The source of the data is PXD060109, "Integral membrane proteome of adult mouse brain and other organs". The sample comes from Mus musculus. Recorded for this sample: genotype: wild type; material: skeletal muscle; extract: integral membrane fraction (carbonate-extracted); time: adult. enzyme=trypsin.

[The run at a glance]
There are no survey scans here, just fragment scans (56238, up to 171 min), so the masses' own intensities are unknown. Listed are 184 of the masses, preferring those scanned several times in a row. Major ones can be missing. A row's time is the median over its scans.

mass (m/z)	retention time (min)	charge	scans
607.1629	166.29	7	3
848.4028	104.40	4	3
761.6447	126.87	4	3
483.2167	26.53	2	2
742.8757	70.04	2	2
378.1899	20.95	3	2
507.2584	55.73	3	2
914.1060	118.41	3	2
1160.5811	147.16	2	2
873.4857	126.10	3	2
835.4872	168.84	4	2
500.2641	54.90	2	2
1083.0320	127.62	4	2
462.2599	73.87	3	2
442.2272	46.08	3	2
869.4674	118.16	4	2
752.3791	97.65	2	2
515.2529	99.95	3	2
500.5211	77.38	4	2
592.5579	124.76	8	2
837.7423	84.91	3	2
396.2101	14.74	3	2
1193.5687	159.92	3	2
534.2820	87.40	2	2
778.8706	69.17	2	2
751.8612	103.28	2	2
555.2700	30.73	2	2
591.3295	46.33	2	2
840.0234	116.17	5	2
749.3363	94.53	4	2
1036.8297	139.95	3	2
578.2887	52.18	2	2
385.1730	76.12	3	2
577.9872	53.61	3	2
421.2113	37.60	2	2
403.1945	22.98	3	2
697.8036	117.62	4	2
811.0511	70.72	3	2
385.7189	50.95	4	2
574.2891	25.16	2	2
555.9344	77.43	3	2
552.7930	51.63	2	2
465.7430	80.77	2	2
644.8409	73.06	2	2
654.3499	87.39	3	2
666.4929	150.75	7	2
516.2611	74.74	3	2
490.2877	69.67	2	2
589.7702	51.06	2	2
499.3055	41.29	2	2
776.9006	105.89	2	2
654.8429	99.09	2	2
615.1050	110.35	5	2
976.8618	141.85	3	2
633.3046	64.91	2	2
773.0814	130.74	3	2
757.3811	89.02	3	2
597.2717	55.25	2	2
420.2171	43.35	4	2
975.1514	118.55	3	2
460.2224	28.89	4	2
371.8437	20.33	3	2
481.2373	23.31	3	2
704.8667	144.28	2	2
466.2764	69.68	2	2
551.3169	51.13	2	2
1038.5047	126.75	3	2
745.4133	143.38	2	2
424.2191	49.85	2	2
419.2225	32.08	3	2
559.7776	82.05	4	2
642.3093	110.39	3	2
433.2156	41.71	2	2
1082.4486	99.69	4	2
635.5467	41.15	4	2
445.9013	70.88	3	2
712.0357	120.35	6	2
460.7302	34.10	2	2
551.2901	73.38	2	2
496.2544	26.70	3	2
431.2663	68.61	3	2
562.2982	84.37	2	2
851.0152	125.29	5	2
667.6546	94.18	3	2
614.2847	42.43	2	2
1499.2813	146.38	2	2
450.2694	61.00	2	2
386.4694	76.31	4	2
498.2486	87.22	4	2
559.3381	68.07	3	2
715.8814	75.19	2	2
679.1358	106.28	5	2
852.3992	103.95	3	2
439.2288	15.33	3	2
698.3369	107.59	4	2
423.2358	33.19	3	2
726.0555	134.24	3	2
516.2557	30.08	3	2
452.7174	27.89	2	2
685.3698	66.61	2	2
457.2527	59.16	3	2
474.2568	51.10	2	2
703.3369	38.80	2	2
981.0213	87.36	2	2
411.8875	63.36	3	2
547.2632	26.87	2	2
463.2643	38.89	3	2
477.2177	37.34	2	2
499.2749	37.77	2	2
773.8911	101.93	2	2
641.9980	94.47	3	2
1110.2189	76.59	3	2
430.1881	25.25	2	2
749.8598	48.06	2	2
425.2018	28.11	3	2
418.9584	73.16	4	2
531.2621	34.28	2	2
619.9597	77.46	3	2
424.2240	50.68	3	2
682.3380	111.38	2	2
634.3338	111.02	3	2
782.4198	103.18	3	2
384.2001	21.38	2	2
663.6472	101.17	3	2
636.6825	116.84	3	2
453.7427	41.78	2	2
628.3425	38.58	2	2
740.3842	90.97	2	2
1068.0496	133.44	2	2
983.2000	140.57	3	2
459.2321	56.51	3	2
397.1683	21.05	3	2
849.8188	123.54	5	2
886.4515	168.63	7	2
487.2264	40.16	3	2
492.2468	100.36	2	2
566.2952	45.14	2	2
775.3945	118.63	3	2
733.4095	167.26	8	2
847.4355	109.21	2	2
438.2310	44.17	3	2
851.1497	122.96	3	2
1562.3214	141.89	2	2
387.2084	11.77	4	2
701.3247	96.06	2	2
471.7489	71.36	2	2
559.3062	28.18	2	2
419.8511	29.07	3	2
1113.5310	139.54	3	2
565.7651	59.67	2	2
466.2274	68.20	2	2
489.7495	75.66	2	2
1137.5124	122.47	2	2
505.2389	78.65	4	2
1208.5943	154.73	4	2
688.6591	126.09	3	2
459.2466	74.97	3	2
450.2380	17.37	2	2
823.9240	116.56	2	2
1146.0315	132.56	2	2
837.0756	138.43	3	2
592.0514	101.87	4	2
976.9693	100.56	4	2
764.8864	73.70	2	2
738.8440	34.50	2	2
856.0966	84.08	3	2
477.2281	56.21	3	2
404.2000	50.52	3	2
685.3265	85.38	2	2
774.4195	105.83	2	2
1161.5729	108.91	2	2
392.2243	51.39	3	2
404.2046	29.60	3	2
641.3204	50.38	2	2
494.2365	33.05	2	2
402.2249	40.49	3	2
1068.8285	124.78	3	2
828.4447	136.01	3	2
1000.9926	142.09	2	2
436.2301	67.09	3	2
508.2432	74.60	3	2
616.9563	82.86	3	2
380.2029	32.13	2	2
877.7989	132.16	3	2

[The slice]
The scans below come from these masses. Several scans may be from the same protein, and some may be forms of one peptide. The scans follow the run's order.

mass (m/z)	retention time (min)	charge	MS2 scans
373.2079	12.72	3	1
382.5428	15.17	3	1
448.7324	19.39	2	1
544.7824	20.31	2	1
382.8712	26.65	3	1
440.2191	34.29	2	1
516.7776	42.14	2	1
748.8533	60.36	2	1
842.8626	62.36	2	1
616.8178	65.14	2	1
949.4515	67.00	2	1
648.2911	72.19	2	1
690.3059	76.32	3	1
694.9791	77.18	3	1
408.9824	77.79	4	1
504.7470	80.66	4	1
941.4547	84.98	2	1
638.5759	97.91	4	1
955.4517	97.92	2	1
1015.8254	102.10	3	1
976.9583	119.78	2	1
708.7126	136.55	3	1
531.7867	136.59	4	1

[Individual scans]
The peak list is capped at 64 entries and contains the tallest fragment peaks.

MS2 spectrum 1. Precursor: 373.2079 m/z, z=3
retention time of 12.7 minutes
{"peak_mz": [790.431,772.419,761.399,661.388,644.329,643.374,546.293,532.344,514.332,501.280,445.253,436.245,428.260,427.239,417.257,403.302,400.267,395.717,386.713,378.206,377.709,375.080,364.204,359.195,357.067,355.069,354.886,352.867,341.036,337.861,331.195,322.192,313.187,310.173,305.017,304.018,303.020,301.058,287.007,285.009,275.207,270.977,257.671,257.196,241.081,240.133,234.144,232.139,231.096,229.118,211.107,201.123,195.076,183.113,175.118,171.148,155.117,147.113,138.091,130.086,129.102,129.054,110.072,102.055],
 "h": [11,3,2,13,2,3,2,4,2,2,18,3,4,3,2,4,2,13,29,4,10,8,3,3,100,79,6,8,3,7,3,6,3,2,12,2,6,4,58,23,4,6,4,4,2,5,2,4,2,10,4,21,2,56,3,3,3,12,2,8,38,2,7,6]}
Matched peaks: 102.055 a1+, 129.102 y1-H2O+, 130.086 y1-NH3+, 147.113 y1+, 201.123 a2+, 211.107 b2-H2O+, 229.118 b2+, 257.196 y2-H2O+, 257.671 y4-H2O++, 275.207 y2+, 310.173 b3-H2O+, 322.192 y5-H2O++, 331.195 y5++, 386.713 y6-H2O++, 395.717 y6++, 403.302 y3+, 436.245 y7-H2O++, 445.253 y7++, 514.332 y4-H2O+, 532.344 y4+, 643.374 y5-H2O+, 661.388 y5+, 772.419 y6-H2O+, 790.431 y6+
Sequences that fit:
1. EVVEEEKKK 0.99

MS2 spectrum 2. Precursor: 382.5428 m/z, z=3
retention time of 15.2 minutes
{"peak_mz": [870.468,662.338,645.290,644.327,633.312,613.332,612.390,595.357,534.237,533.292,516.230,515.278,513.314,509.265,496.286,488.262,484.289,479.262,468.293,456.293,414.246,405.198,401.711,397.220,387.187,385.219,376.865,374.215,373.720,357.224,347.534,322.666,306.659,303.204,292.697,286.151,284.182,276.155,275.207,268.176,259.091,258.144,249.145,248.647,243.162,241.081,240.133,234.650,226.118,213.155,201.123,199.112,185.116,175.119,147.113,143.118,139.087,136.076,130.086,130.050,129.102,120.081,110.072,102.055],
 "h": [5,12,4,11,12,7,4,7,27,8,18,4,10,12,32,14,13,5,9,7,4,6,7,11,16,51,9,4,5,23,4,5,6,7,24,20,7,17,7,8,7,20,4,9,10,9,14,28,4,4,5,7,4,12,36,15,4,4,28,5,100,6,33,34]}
Matched peaks: 102.055 imm(E), 129.102 y1-H2O+, 130.086 y1-NH3+, 147.113 y1+, 199.112 b3-NH3++, 248.647 b4-NH3++, 258.144 y2-H2O+, 268.176 b2-NH3+, 276.155 y2+, 376.865 p-NH3+++, 385.219 int. REV, 387.187 y3-H2O+, 397.220 b3-NH3+, 405.198 y3+, 414.246 b3+, 484.289 int. REVV, 496.286 b4-NH3+, 509.265 y8++, 513.314 b4+, 516.230 y4-H2O+, 534.237 y4+, 595.357 b5-NH3+, 612.390 b5+, 633.312 y5+, 870.468 b7+
Sequences that fit:
1. KREVVEEEK 0.99

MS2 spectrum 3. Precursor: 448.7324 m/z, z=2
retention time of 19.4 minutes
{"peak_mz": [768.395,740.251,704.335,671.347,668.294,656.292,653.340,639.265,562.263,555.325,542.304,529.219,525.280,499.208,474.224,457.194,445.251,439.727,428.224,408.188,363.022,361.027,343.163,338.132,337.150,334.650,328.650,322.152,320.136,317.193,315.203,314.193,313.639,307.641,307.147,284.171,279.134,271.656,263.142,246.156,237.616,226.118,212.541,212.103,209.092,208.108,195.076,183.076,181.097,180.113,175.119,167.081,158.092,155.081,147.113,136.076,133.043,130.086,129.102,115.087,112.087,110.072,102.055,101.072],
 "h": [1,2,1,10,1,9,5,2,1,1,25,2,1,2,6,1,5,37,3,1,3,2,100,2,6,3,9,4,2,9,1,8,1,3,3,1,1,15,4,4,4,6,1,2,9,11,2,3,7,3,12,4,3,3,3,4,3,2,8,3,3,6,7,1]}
Matched peaks: 101.072 a1+, 102.055 imm(E), 112.087 imm(R-NH3), 158.092 y1-NH3+, 175.119 y1+, 208.108 b2-H2O+, 209.092 b2-NH3+, 226.118 b2+, 246.156 y2+, 263.142 y5-NH3++, 271.656 y5++, 317.193 y3+, 337.150 b3-H2O+, 338.132 b3-NH3+, 428.224 y4-NH3+, 439.727 p-H2O++, 445.251 y4+, 525.280 y5-NH3+, 542.304 y5+, 562.263 b5-H2O+, 653.340 y6-H2O+, 671.347 y6+, 704.335 b7-H2O+, 768.395 y7+
Sequences that fit:
1. QPEPQAAR 0.99

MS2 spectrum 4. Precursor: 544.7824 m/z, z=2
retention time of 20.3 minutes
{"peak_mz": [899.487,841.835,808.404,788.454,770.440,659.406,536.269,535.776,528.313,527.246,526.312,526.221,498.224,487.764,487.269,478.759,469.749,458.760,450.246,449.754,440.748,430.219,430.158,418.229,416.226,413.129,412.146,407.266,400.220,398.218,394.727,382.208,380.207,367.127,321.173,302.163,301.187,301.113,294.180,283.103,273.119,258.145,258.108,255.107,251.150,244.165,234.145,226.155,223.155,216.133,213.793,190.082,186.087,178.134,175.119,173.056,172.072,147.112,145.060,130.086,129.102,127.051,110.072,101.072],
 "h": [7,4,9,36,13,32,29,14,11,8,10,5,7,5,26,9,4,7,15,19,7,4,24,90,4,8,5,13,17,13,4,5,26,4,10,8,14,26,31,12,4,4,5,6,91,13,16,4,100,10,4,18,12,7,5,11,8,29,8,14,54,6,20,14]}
Matched peaks: 101.072 imm(Q), 129.102 y1-H2O+, 130.086 y1-NH3+, 145.060 a2+, 147.112 y1+, 173.056 b2+, 186.087 int. GQ, 216.133 y2-H2O+, 226.155 int. KP, 234.145 y2+, 258.108 int. QE, 273.119 a3+, 283.103 b3-H2O+, 301.113 b3+, 321.173 y3+, 394.727 y7++, 400.220 y4-H2O+, 412.146 b4-H2O+, 413.129 b4-NH3+, 418.229 y4+, 430.158 b4+, 449.754 y8-H2O++, 450.246 y8-NH3++, 458.760 y8++, 478.759 y9-NH3++, 487.269 y9++, 526.221 b5-NH3+, 528.313 y5-H2O+, 535.776 p-H2O++, 536.269 p-NH3++, 659.406 y6+, 770.440 y7-H2O+, 788.454 y7+, 899.487 y8-NH3+
Sequences that fit:
1. N[Deamidated]GQEIKPSSK 0.98

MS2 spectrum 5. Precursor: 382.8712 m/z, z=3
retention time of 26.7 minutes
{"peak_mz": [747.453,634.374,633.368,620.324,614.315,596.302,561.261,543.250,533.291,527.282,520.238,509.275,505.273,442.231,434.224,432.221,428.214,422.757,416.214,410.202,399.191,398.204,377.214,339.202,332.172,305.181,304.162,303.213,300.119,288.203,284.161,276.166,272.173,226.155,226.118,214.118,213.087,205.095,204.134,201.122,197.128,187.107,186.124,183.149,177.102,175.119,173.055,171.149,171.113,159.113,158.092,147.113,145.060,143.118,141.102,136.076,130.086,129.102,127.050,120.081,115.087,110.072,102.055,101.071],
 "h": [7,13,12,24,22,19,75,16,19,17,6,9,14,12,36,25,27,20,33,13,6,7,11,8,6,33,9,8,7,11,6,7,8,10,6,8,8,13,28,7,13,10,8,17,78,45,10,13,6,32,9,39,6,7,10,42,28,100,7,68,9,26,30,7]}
Matched peaks: 102.055 imm(E), 129.102 y1-H2O+, 130.086 y1-NH3+, 147.113 y1+, 186.124 y2-H2O+, 187.107 y2-NH3+, 204.134 y2+, 226.155 b2+, 300.119 int. PDS, 305.181 y3+, 410.202 b4-H2O+, 416.214 y4-H2O+, 428.214 b4+, 434.224 y4+, 509.275 b5-H2O+, 527.282 b5+, 533.291 y5+, 596.302 b6-H2O+, 614.315 b6+, 620.324 y6+
Sequences that fit:
1. KPDSVSVETGK 0.99

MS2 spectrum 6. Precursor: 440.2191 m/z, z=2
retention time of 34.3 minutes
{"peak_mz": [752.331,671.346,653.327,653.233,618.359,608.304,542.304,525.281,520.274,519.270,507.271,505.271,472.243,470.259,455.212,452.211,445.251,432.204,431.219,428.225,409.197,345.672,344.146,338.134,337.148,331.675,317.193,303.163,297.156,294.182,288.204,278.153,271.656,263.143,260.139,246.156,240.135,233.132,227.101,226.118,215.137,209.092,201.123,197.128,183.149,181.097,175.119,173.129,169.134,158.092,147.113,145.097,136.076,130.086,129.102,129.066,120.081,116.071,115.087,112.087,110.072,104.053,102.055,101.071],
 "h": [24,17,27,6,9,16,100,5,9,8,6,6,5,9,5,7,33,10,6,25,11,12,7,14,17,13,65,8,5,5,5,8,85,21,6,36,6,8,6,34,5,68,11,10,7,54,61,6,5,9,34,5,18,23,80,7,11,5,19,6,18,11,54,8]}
Against scan 3, this peptide measures about 17.03 Da lighter. Shared peaks include scan 3's y1+, y2+, y3+, y4+, y5+, y5++ and y6+. Moved by the same mass: scan 3's b2+ to 209.092.
Matched peaks: 101.071 imm(Q), 102.055 imm(E), 112.087 imm(R-NH3), 158.092 y1-NH3+, 175.119 y1+, 181.097 a2+, 209.092 b2+, 226.118 int. PQ, 227.101 int. PE, 246.156 y2+, 263.143 y5-NH3++, 271.656 y5++, 297.156 int. PQA, 317.193 y3+, 338.134 b3+, 428.225 y4-NH3+, 445.251 y4+, 452.211 int. PEPQ, 525.281 y5-NH3+, 542.304 y5+, 671.346 y6+
Sequences that fit:
1. [Gln->pyro-Glu]-QPEPQAAR 0.99

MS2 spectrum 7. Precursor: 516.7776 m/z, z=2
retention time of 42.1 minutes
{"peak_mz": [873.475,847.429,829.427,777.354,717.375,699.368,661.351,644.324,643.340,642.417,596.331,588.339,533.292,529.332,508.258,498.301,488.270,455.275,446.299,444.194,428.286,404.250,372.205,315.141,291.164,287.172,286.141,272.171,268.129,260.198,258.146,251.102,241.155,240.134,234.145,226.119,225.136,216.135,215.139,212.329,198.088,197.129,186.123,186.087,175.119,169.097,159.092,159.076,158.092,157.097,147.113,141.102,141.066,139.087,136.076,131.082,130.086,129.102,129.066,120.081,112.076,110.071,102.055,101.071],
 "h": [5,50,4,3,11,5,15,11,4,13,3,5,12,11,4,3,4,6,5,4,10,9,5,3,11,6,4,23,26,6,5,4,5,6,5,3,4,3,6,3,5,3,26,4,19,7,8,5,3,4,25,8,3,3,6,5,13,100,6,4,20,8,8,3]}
Matched peaks: 101.071 imm(Q), 102.055 imm(E), 129.102 y1-H2O+, 130.086 y1-NH3+, 147.113 y1+, 159.092 imm(W), 169.097 b2-NH3+, 186.123 b2+, 216.135 y2-H2O+, 234.145 y2+, 258.146 y5-H2O++, 291.164 y3+, 372.205 b3+, 404.250 y4+, 488.270 y8++, 508.258 p-NH3++, 533.292 y5+, 643.340 y6-H2O+, 644.324 y6-NH3+, 661.351 y6+, 829.427 y7-H2O+, 847.429 y7+
Sequences that fit:
1. GKWQELGSK 0.99

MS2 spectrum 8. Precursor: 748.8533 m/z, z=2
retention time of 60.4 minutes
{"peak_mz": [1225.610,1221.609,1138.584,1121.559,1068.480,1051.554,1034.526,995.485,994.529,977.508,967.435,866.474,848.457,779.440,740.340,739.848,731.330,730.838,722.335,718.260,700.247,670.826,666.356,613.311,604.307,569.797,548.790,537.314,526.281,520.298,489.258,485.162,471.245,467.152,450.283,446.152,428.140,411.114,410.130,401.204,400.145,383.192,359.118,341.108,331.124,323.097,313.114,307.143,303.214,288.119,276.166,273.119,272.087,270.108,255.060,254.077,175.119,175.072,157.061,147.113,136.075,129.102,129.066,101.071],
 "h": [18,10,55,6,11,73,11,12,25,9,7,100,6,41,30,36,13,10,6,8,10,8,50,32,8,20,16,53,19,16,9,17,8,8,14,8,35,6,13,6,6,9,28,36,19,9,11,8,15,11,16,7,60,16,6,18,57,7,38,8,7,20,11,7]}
Matched peaks: 101.071 imm(Q), 129.066 a1+, 157.061 b1+, 175.072 int. SS, 175.119 y1+, 254.077 b2-H2O+, 255.060 b2-NH3+, 272.087 b2+, 273.119 int. SGQ, 303.214 y2+, 331.124 a3+, 341.108 b3-H2O+, 359.118 b3+, 428.140 b4-H2O+, 446.152 b4+, 450.283 y3+, 485.162 b5-H2O+, 489.258 y8-NH3++, 526.281 y9++, 537.314 y4+, 569.797 y10++, 604.307 y11-H2O++, 613.311 y11++, 666.356 y5+, 670.826 y12++, 700.247 b7-H2O+, 718.260 b7+, 739.848 p-H2O++, 740.340 p-NH3++, 779.440 y6+, 848.457 y7-H2O+, 866.474 y7+, 977.508 y8-NH3+, 994.529 y8+, 1034.526 y9-NH3+, 1051.554 y9+, 1121.559 y10-NH3+, 1138.584 y10+, 1225.610 y11+
Sequences that fit:
1. [Formyl]-QDSSGQSLESFKR 0.90

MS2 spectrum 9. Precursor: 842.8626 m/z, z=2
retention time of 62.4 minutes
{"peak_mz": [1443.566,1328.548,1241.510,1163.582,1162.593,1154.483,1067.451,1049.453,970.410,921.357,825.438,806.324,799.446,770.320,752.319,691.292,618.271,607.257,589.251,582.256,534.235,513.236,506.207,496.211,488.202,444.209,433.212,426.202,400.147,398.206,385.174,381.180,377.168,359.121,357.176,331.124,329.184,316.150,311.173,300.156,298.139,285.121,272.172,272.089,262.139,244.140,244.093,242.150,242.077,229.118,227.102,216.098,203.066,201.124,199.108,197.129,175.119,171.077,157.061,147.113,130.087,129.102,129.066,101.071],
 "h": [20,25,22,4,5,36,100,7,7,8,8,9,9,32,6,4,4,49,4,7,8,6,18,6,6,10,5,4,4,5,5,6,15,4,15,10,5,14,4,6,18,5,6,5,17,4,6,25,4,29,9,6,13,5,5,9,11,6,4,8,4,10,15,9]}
Matched peaks: 101.071 a2+, 129.066 b2+, 129.102 y1-H2O+, 130.087 y1-NH3+, 147.113 y1+, 199.108 int. PE-CO, 201.124 int. LD-CO, 203.066 int. DS, 227.102 int. PE, 229.118 int. LD, 242.150 b3+, 262.139 y2+, 298.139 int. PEA, 300.156 int. ALD, 316.150 int. LDS, 329.184 a4+, 357.176 b4+, 377.168 y3+, 385.174 int. SPEA, 426.202 b5-H2O+, 444.209 b5+, 488.202 y4-H2O+, 506.207 y4+, 513.236 b6-H2O+, 534.235 y9++, 589.251 y5-H2O+, 607.257 y5+, 618.271 b7+, 691.292 int. PEAYTE, 770.320 y6+, 970.410 y8+, 1049.453 y9-H2O+, 1067.451 y9+, 1154.483 y10+, 1241.510 y11+, 1328.548 y12+, 1443.566 y13+
Sequences that fit:
1. GALDSSSPEAYTEDDK 0.99

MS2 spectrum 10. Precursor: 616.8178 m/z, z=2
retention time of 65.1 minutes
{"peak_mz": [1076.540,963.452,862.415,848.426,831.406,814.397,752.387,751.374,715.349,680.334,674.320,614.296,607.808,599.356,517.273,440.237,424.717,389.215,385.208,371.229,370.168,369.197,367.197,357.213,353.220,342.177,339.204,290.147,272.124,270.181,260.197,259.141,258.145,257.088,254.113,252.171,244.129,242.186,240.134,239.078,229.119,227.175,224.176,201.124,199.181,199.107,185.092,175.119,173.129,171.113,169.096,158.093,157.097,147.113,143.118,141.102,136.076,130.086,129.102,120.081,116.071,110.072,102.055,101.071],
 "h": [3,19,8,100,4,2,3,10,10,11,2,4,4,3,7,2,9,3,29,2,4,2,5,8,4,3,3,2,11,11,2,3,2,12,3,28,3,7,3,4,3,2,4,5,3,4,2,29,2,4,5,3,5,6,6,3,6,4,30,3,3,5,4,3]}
Matched peaks: 101.071 imm(Q), 129.102 a1+, 136.076 imm(Y), 141.102 int. PA-CO, 157.097 b1+, 158.093 y1-NH3+, 169.096 int. PA, 175.119 y1+, 201.124 int. LD-CO, 229.119 int. LD, 242.186 a2+, 252.171 b2-H2O+, 270.181 b2+, 290.147 y2+, 357.213 a3+, 367.197 b3-H2O+, 385.208 b3+, 389.215 y3+, 424.717 y7++, 517.273 y4+, 607.808 p-H2O++, 680.334 y5+, 751.374 y6+, 831.406 y7-NH3+, 848.426 y7+, 963.452 y8+, 1076.540 y9+
Sequences that fit:
1. [Formyl]-KLDPAYQVDR 0.85

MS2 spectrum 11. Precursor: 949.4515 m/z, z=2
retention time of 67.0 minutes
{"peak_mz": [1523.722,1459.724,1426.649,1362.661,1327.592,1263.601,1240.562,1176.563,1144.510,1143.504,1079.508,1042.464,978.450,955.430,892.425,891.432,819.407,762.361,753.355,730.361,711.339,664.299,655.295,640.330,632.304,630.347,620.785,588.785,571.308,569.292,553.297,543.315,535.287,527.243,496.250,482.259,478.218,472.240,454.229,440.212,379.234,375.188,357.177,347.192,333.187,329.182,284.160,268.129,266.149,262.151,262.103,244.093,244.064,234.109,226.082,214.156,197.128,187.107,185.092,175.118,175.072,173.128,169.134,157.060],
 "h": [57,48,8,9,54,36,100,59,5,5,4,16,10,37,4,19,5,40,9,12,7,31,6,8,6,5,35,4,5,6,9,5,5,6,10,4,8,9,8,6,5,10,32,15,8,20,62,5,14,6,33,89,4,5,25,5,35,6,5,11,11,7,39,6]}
Matched peaks: 157.060 b2-H2O+, 169.134 int. PV-CO, 175.072 b2+, 175.118 y1+, 185.092 int. SP, 187.107 int. VS, 197.128 int. PV, 234.109 a3+, 244.093 b3-H2O+, 262.103 b3+, 262.151 y2+, 266.149 int. PVS-H2O, 284.160 int. PVS, 333.187 y3+, 347.192 a4+, 357.177 b4-H2O+, 375.188 b4+, 454.229 b5-H2O+, 472.240 b5+, 482.259 int. PVSPT, 496.250 y4+, 543.315 a6+, 553.297 b6-H2O+, 569.292 int. PVSPTS, 571.308 b6+, 588.785 y11-CH4SO++, 620.785 y11++, 632.304 y12-CH4SO++, 640.330 b7-H2O+, 655.295 y12-H2O++, 664.299 y12++, 711.339 y6+, 730.361 y14-CH4SO++, 753.355 y14-H2O++, 762.361 y14++, 891.432 y8-CH4SO+, 955.430 y8+, 1042.464 y9+, 1079.508 y10-CH4SO+, 1143.504 y10+, 1144.510 y10+ isotope, 1176.563 y11-CH4SO+, 1240.562 y11+, 1263.601 y12-CH4SO+, 1327.592 y12+, 1362.661 y13-CH4SO+, 1426.649 y13+, 1459.724 y14-CH4SO+, 1523.722 y14+
Sequences that fit:
1. SSSLPVSPTSPM[Oxidation]SQYASR 0.99

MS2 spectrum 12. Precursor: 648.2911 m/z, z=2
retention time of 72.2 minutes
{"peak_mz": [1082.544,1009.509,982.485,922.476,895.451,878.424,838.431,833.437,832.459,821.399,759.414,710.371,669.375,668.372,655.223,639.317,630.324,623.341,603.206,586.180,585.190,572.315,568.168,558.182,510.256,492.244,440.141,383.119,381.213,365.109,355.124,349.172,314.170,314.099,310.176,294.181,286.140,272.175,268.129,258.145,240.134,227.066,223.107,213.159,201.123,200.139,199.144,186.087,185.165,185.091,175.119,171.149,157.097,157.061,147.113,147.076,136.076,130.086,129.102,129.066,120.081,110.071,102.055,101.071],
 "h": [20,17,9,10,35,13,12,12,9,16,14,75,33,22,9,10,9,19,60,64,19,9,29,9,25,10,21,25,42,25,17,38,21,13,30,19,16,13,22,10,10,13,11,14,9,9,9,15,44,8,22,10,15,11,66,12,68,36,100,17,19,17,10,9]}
Matched peaks: 101.071 imm(Q), 102.055 imm(E), 120.081 imm(F), 129.102 y1-H2O+, 130.086 y1-NH3+, 147.113 y1+, 227.066 b2+, 294.181 y2+, 314.099 b3+, 381.213 y3+, 383.119 b4-H2O+, 440.141 b5-H2O+, 492.244 y4-H2O+, 510.256 y4+, 623.341 y5+, 710.371 y6+, 821.399 y7-NH3+, 838.431 y7+, 878.424 y8-NH3+, 895.451 y8+, 982.485 y9+
Sequences that fit:
1. [Gln->pyro-Glu]-QDSSGQSLESFK 0.99

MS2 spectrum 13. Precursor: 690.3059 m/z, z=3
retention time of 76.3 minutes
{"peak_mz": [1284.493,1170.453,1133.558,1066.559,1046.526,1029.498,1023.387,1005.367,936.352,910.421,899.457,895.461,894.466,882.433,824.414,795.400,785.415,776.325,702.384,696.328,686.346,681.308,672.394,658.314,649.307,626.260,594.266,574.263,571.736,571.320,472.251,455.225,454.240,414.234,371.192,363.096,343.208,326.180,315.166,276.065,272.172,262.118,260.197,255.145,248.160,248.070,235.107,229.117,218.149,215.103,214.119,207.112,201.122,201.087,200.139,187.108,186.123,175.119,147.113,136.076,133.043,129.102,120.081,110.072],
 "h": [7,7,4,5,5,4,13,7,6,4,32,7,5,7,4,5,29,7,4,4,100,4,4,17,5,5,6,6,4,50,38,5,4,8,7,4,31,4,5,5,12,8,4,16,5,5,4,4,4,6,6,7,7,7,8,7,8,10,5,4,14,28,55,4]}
Matched peaks: 120.081 imm(F), 133.043 imm(C(cam)), 175.119 y1+, 186.123 int. NV-CO, 187.108 int. DV-CO, 200.139 b2+, 201.087 int. EA, 201.122 int. VE-CO, 207.112 int. SF-CO, 214.119 int. NV, 215.103 int. DV, 229.117 int. VE, 235.107 int. SF, 248.070 int. SC[Carbamidomethyl], 255.145 y2-NH3+, 262.118 int. FN, 272.172 y2+, 276.065 int. C[Carbamidomethyl]D, 315.166 b3+, 326.180 y3-NH3+, 343.208 y3+, 363.096 int. C[Carbamidomethyl]DS, 414.234 b4+, 454.240 y4-H2O+, 455.225 y4-NH3+, 472.251 y4+, 571.320 y5+, 574.263 b5+, 686.346 y6+, 776.325 b7+, 785.415 y7+, 882.433 y8-NH3+, 899.457 y8+, 936.352 b8+, 1005.367 b9-H2O+, 1023.387 b9+, 1029.498 y9-NH3+, 1046.526 y9+, 1133.558 y10+, 1170.453 b10+, 1284.493 b11+
Sequences that fit:
1. AKDVC[Carbamidomethyl]DSC[Carbamidomethyl]SFNVDVEAPR 0.98

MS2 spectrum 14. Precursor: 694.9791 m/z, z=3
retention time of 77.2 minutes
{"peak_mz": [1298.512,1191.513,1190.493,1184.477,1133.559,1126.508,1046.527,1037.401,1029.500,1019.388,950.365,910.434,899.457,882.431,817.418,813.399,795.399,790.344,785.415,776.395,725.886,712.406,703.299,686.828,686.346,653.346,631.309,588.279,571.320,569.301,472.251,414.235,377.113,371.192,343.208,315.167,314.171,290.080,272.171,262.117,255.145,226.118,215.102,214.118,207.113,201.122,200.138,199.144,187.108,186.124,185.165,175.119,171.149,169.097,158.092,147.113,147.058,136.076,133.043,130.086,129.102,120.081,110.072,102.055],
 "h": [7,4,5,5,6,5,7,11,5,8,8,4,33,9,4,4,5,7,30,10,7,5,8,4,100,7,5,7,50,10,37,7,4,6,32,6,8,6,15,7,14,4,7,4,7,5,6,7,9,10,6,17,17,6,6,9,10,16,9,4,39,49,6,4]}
Against scan 13, this peptide measures about 14.02 Da heavier. The peaks in common include scan 13's y3+, y4+, y5+, y6+, y7+, y8+, y9+ and y10+. Moved by the same mass: that scan's b5+ to 588.279, b7+ to 790.344, b8+ to 950.365, b9+ to 1037.401, b10+ to 1184.477.
Matched peaks: 102.055 imm(E), 120.081 imm(F), 133.043 imm(C(cam)), 158.092 y1-NH3+, 169.097 int. AP, 175.119 y1+, 186.124 int. NV-CO, 187.108 int. DV-CO, 200.138 b2+, 214.118 int. NV, 215.102 int. DV, 255.145 y2-NH3+, 262.117 int. FN, 272.171 y2+, 290.080 int. C[Propionamide]D, 314.171 int. VDV, 315.167 b3+, 343.208 y3+, 377.113 int. C[Propionamide]DS, 414.235 b4+, 472.251 y4+, 571.320 y5+, 588.279 b5+, 686.346 y6+, 785.415 y7+, 790.344 b7+, 882.431 y8-NH3+, 899.457 y8+, 950.365 b8+, 1019.388 b9-H2O+, 1029.500 y9-NH3+, 1037.401 b9+, 1046.527 y9+, 1133.559 y10+, 1184.477 b10+, 1298.512 b11+
Sequences that fit:
1. AKDVC[Propionamide]DSC[Carbamidomethyl]SFNVDVEAPR 0.90

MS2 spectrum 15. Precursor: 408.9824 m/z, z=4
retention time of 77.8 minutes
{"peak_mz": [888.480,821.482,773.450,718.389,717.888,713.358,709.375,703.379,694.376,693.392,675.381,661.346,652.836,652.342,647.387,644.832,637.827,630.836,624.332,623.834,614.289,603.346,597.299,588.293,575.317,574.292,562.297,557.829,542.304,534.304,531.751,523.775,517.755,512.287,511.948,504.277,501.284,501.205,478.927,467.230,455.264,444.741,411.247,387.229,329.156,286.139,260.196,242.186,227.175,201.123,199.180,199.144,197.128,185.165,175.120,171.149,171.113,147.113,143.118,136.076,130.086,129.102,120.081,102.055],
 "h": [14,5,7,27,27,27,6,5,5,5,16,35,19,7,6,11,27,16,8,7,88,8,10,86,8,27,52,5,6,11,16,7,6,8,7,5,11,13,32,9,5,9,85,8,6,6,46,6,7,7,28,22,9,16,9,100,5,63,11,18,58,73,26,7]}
Matched peaks: 102.055 imm(E), 129.102 y1-H2O+, 130.086 y1-NH3+, 136.076 imm(Y), 143.118 int. LG-CO, 147.113 y1+, 171.113 int. LG, 171.149 a2+, 199.144 b2+, 242.186 y2-H2O+, 260.196 y2+, 286.139 int. LGD, 329.156 int. GDR, 411.247 y6++, 478.927 y12+++, 511.948 y13+++, 512.287 y13+++ isotope, 562.297 int. YRLE, 575.317 y9++, 623.834 y10-H2O++, 624.332 y10-H2O++ isotope, 652.342 y11-H2O++, 652.836 y11-NH3++, 661.346 y11++, 709.375 y12-NH3++, 717.888 y12++, 718.389 y12++ isotope, 821.482 y6+
Sequences that fit:
1. VVLGDRGDYRLEIK 0.99
Likely co-fragmented peptide: ILIDGIVKNDK [z=3] - 227.175 b2+, 504.277 y4+, 603.346 y5+, 773.450 y7+, 888.480 y8+

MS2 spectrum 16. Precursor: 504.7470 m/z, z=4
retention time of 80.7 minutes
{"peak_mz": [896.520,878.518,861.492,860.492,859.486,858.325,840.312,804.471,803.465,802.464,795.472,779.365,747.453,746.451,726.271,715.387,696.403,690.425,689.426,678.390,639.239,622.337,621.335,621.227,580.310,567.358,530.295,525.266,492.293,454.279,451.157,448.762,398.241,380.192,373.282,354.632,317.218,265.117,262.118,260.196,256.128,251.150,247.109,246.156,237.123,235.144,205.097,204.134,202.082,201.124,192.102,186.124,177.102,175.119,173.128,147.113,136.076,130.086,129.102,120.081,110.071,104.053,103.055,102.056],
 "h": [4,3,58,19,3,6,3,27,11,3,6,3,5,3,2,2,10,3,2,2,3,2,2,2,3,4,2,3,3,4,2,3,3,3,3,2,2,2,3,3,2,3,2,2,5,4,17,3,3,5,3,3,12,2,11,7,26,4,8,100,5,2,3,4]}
Matched peaks: 102.056 a1+, 110.071 imm(H), 129.102 y1-H2O+, 130.086 y1-NH3+, 136.076 imm(Y), 147.113 y1+, 186.124 y2-H2O+, 204.134 y2+, 317.218 y3+, 380.192 int. ELH, 398.241 y7++, 448.762 y8++, 451.157 b4-H2O+, 454.279 y4+, 530.295 y9++, 567.358 y5+, 639.239 b6-H2O+, 678.390 y6-H2O+, 696.403 y6+, 726.271 b7-H2O+, 795.472 y7+, 840.312 b8-H2O+, 858.325 b8+, 896.520 y8+
Sequences that fit:
1. ESHDSTSNVYTVELHIGK 0.99
Likely co-fragmented peptide: FGGGSVELLK [z=2] - 205.097 b2+, 260.196 y2+, 262.118 b3+, 373.282 y3+, 802.464 y8+, 859.486 y9+

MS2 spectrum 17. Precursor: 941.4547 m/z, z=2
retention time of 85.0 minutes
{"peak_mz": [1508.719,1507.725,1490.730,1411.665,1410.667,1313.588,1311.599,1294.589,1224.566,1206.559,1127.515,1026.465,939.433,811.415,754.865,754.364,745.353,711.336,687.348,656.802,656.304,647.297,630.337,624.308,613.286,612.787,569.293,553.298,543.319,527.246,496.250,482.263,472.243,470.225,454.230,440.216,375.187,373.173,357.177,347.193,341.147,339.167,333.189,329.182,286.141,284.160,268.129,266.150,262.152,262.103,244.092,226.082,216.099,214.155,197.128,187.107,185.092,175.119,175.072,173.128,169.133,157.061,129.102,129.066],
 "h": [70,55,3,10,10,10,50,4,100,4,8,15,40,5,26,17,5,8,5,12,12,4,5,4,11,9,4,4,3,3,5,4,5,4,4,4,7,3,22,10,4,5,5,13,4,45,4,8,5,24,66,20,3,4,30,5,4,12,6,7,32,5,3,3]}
Relative to scan 11, the neutral mass is about 15.99 Da lighter. Recurring here: scan 11's b3+, b4+, b5+, y1+, y2+, y3+, y4+ and y6+. Shifted by that mass, divided by the ion's charge: that scan's y8+ to 939.433, y9+ to 1026.465, y10+ to 1127.515, y11+ to 1224.566, y11++ to 612.787.
Matched peaks: 157.061 b2-H2O+, 169.133 int. PV-CO, 175.072 b2+, 175.119 y1+, 185.092 int. SP, 187.107 int. VS, 197.128 int. PV, 216.099 int. SQ, 244.092 b3-H2O+, 262.103 b3+, 262.152 y2+, 266.150 int. PVS-H2O, 268.129 int. SPT-H2O, 284.160 int. PVS, 286.141 int. SPT, 333.189 y3+, 347.193 a4+, 357.177 b4-H2O+, 373.173 int. SPTS, 375.187 b4+, 454.230 b5-H2O+, 472.243 b5+, 482.263 int. PVSPT, 496.250 y4+, 553.298 b6-H2O+, 569.293 int. PVSPTS, 612.787 y11++, 613.286 y11++ isotope, 624.308 y5+, 647.297 y12-H2O++, 656.304 y12++, 656.802 y12++ isotope, 711.336 y6+, 745.353 y14-H2O++, 754.364 y14++, 754.865 y14++ isotope, 939.433 y8+, 1026.465 y9+, 1127.515 y10+, 1206.559 y11-H2O+, 1224.566 y11+, 1311.599 y12+, 1410.667 y13+, 1411.665 y13+ isotope, 1507.725 y14+, 1508.719 y14+ isotope
Sequences that fit:
1. SSSLPVSPTSPMSQYASR 0.99

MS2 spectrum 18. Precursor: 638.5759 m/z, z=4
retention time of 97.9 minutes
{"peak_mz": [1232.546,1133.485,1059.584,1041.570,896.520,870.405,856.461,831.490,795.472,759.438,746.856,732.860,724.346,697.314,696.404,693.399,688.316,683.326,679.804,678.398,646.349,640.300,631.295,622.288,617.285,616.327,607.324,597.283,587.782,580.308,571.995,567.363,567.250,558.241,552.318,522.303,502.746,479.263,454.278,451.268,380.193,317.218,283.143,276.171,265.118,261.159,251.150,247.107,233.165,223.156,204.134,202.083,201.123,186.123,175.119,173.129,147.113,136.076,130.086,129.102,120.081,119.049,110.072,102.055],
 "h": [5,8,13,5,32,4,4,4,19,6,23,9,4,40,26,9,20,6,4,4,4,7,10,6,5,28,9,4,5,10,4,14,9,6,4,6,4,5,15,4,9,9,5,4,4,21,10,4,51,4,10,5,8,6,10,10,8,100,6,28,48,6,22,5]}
Relative to scan 16, this peptide measures about 535.32 Da heavier. The peaks in common include that scan's y1+, y2+, y3+, y4+, y5+, y6+, y7+ and y8+.
Matched peaks: 102.055 imm(E), 110.072 imm(H), 120.081 imm(F), 129.102 y1-H2O+, 130.086 y1-NH3+, 136.076 imm(Y), 147.113 y1+, 173.129 int. TV-CO, 186.123 y2-H2O+, 201.123 int. TV, 202.083 int. SN, 204.134 y2+, 223.156 int. LH-CO, 233.165 a2+, 247.107 int. YT-H2O, 251.150 int. LH, 261.159 b2+, 265.118 int. YT, 276.171 int. FK, 317.218 y3+, 380.193 int. ELH, 454.278 y4+, 479.263 int. VELH, 502.746 b8++, 567.363 y5+, 587.782 b10-H2O++, 631.295 b11-H2O++, 640.300 b11++, 678.398 y6-H2O+, 688.316 b12-H2O++, 696.404 y6+, 746.856 b13++, 795.472 y7+, 870.405 b15-NH3++, 896.520 y8+, 1041.570 y9-H2O+, 1059.584 y9+
Sequences that fit:
1. FIFKESHDSTSNVYTVELHIGK 0.99

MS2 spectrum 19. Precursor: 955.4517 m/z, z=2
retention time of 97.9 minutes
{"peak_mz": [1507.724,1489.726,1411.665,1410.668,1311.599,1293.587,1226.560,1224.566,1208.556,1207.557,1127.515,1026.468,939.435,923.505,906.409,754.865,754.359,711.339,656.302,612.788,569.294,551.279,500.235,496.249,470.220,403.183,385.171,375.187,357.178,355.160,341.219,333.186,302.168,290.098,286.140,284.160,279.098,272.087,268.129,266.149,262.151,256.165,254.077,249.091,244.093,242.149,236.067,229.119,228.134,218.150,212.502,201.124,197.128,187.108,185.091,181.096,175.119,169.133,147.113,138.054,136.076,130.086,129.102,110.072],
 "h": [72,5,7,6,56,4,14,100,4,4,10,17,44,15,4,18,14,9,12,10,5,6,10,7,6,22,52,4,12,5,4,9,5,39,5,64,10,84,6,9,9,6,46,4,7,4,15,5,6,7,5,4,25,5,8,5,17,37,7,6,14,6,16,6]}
Relative to scan 17, the neutral mass is about 27.99 Da heavier. The peaks in common include scan 17's y10+, y11+, y11++, y12+, y12++, y13+, y14+ and y14++. Moved by the same mass: that scan's b3+ to 290.098, b4+ to 403.183, b5+ to 500.235.
Matched peaks: 136.076 imm(Y), 169.133 int. PV-CO, 175.119 y1+, 185.091 int. SP, 187.108 int. VS, 197.128 int. PV, 201.124 int. SL, 262.151 y2+, 266.149 int. PVS-H2O, 268.129 int. SPT-H2O, 272.087 b3-H2O+, 284.160 int. PVS, 286.140 int. SPT, 290.098 b3+, 333.186 y3+, 375.187 a4+, 385.171 b4-H2O+, 403.183 b4+, 496.249 y4+, 500.235 b5+, 569.294 int. PVSPTS, 612.788 y11++, 656.302 y12++, 711.339 y6+, 754.359 y14++, 754.865 y14++ isotope, 939.435 y8+, 1026.468 y9+, 1127.515 y10+, 1224.566 y11+, 1293.587 y12-H2O+, 1311.599 y12+, 1410.668 y13+, 1411.665 y13+ isotope, 1507.724 y14+
Sequences that fit:
1. [Formyl]-SSSLPVSPTSPMSQYASR 0.70
2. SS[Formyl]SLPVSPTSPMSQYASR 0.05
3. SSS[Formyl]LPVSPTSPMSQYASR 0.05
4. S[Formyl]SSLPVSPTSPMSQYASR 0.05

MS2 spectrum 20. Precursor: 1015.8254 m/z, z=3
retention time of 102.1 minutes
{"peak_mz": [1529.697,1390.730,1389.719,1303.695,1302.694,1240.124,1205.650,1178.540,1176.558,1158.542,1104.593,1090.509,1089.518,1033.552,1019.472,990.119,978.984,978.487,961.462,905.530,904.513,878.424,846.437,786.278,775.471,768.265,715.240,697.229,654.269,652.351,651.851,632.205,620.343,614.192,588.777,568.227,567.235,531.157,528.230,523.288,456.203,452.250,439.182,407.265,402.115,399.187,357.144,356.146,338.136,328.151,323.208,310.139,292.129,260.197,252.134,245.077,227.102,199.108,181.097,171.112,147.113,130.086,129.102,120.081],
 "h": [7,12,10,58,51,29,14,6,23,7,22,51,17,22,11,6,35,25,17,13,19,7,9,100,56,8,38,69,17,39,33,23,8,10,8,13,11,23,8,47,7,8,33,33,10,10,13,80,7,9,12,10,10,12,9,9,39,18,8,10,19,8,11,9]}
Matched peaks: 120.081 imm(F), 129.102 y1-H2O+, 130.086 y1-NH3+, 147.113 y1+, 260.197 y2+, 292.129 b3-H2O+, 310.139 b3+, 323.208 int. PPK, 328.151 int. TPE, 338.136 int. PEE-H2O, 356.146 int. PEE, 399.187 int. PTAE, 407.265 y3+, 439.182 b4+, 452.250 int. EPPK, 523.288 int. PPKEA, 528.230 int. PTAEE, 568.227 b5+, 620.343 int. PPKEAP, 651.851 y12++, 652.351 y12++ isotope, 654.269 int. PPEDQS, 775.471 y7+, 904.513 y8+, 978.487 y18++, 978.984 y18++ isotope, 1019.472 b9+, 1033.552 y9+, 1090.509 b10+, 1104.593 y10+, 1205.650 y11+, 1302.694 y12+, 1303.695 y12+ isotope, 1389.719 y13+, 1390.730 y13+ isotope
Sequences that fit:
1. [Gln->pyro-Glu]-QTPEEPPKEAPPEDQSPTAEEPTGIFLK 0.99

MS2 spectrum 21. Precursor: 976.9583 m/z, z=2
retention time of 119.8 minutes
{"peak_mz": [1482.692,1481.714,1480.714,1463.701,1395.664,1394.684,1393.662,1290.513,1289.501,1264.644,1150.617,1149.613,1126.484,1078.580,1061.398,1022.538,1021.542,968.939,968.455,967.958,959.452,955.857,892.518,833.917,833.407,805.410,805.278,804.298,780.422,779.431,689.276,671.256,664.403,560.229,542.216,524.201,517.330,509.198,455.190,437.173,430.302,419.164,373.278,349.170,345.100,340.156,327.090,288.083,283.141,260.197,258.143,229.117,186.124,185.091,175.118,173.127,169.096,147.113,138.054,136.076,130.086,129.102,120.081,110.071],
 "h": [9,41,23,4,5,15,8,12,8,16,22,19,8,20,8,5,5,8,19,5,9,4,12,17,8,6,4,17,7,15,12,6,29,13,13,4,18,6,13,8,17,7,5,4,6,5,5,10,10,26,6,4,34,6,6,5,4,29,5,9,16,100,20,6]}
Matched peaks: 120.081 imm(F), 129.102 y1-H2O+, 130.086 y1-NH3+, 147.113 y1+, 186.124 int. GK, 229.117 int. LD, 258.143 int. SGL, 260.197 y2+, 288.083 b3+, 327.090 b4-H2O+, 345.100 b4+, 373.278 y3+, 430.302 y4+, 455.190 b5-H2O+, 517.330 y5+, 542.216 b6-H2O+, 560.229 b6+, 664.403 y6+, 671.256 b7-H2O+, 689.276 b7+, 779.431 y7+, 804.298 b8+, 833.407 y16++, 892.518 y8+, 967.958 p-H2O++, 968.455 p-NH3++, 1021.542 y9+, 1022.538 y9+ isotope, 1061.398 b11+, 1078.580 y10+, 1149.613 y11+, 1150.617 y11+ isotope, 1264.644 y12+, 1289.501 b13+, 1290.513 b13+ isotope, 1393.662 y13+, 1463.701 y14-NH3+, 1480.714 y14+, 1481.714 y14+ isotope
Sequences that fit:
1. [Formyl]-SGDGKSEDAGELDFSGLLK 0.85

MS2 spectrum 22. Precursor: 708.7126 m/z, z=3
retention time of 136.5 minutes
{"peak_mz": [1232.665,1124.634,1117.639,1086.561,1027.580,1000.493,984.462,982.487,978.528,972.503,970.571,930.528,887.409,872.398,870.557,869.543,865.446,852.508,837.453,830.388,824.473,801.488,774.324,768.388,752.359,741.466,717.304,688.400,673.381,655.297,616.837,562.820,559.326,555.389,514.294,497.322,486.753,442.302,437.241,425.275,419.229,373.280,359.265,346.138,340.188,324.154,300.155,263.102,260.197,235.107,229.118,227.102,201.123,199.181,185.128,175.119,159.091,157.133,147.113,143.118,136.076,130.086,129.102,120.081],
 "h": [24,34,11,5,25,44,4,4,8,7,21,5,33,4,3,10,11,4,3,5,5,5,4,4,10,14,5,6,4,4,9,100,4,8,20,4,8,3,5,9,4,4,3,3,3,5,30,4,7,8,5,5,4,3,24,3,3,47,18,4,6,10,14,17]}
Matched peaks: 129.102 b2++, 130.086 y1-NH3+, 147.113 y1+, 159.091 imm(W), 201.123 int. DL-CO, 227.102 int. PE, 229.118 int. DL, 260.197 y2+, 324.154 int. PPE, 340.188 int. PEI, 373.280 y3+, 437.241 int. IPPE, 514.294 y8++, 562.820 y9++, 688.400 y5+, 717.304 b6+, 752.359 int. PPEIWE, 768.388 int. PEIWEL, 801.488 y6+, 830.388 b7+, 887.409 b8+, 930.528 y7+, 972.503 a9+, 982.487 b9-H2O+, 1000.493 b9+, 1027.580 y8+, 1124.634 y9+
Sequences that fit:
1. KKDDDDLGIPPEIWELLK 0.99

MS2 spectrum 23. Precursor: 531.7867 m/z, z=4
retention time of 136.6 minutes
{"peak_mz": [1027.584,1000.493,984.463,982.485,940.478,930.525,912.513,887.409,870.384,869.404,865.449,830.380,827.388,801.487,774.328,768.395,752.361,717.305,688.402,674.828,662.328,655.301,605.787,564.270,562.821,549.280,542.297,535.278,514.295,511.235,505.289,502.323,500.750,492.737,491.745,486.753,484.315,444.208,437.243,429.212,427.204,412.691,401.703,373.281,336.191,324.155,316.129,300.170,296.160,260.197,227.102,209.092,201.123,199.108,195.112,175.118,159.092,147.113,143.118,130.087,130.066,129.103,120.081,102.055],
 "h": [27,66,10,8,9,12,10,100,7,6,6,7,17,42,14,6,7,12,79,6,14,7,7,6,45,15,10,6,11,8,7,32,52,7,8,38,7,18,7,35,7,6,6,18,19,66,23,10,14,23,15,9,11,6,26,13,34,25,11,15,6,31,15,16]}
Same neutral mass as scan 22, in a different charge state and at about the same time. Shared peaks include scan 22's y2+, y3+, y5+, y6+, y7+, y8+, y8++ and y9++.
Matched peaks: 102.055 imm(E), 129.103 b2++, 130.087 y1-NH3+, 147.113 y1+, 159.092 imm(W), 195.112 int. PP, 199.108 int. PE-CO, 209.092 int. PE-H2O, 227.102 int. PE, 260.197 y2+, 300.170 int. IW, 316.129 int. WE, 324.155 int. PPE, 336.191 y5-NH3++, 373.281 y3+, 429.212 int. EIW, 444.208 b8++, 484.315 y4-H2O+, 491.745 b9-H2O++, 500.750 b9++, 502.323 y4+, 505.289 y8-H2O++, 514.295 y8++, 542.297 int. IWEL, 549.280 b10++, 562.821 y9++, 662.328 b12++, 688.402 y5+, 717.305 b6+, 752.361 int. PPEIWE, 768.395 int. PEIWEL, 801.487 y6+, 869.404 b8-H2O+, 870.384 b8-NH3+, 887.409 b8+, 912.513 y7-H2O+, 930.525 y7+, 982.485 b9-H2O+, 1000.493 b9+, 1027.584 y8+
Sequences that fit:
1. KKDDDDLGIPPEIWELLK 0.99

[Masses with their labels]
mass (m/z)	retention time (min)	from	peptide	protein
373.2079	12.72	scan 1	EVVEEEKKK	Mybpc2
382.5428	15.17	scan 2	KREVVEEEK	Mybpc2
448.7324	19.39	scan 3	QPEPQAAR	Tmem233
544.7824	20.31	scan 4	N[Deamidated]GQEIKPSSK	Mybpc2
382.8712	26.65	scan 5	KPDSVSVETGK	Mybpc2
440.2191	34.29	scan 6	[Gln->pyro-Glu]-QPEPQAAR	Tmem233
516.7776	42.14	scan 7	GKWQELGSK	Mybpc2
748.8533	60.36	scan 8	[Formyl]-QDSSGQSLESFKR	Mybpc2
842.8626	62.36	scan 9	GALDSSSPEAYTEDDK	Tmem233
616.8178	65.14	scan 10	[Formyl]-KLDPAYQVDR	Mybpc2
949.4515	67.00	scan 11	SSSLPVSPTSPM[Oxidation]SQYASR	Tmem233
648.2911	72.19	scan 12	[Gln->pyro-Glu]-QDSSGQSLESFK	Mybpc2
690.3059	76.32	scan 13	AKDVC[Carbamidomethyl]DSC[Carbamidomethyl]SFNVDVEAPR	Mybpc2
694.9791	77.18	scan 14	AKDVC[Propionamide]DSC[Carbamidomethyl]SFNVDVEAPR	Mybpc2
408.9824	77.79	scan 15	VVLGDRGDYRLEIK	Mybpc2
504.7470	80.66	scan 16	ESHDSTSNVYTVELHIGK	Mybpc2
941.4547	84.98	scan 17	SSSLPVSPTSPMSQYASR	Tmem233
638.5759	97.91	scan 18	FIFKESHDSTSNVYTVELHIGK	Mybpc2
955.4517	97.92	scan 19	[Formyl]-SSSLPVSPTSPMSQYASR (site uncertain)	Tmem233
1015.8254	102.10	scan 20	[Gln->pyro-Glu]-QTPEEPPKEAPPEDQSPTAEEPTGIFLK	Mybpc2
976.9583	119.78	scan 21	[Formyl]-SGDGKSEDAGELDFSGLLK	Mybpc2
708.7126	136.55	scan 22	KKDDDDLGIPPEIWELLK	Mybpc2
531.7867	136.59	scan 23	KKDDDDLGIPPEIWELLK	Mybpc2

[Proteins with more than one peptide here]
- Scans 1, 2, 4, 5, 7, 8, 10, 12, 13, 14, 15, 16, 18, 20, 21, 22 and 23: 15 peptides of Myosin-binding protein C, fast-type (Mybpc2, Q5XKE0). These scans cover residues 25-63, 87-95, 100-214, 256-265 and 287-296 of its 1136 residues.
- Scans 3, 6, 9, 11, 17 and 19: 3 peptides of Transmembrane protein 233 (Tmem233, A0A0A0MQE1). These scans cover residues 4-11, 15-32 and 37-52 of its 135 residues.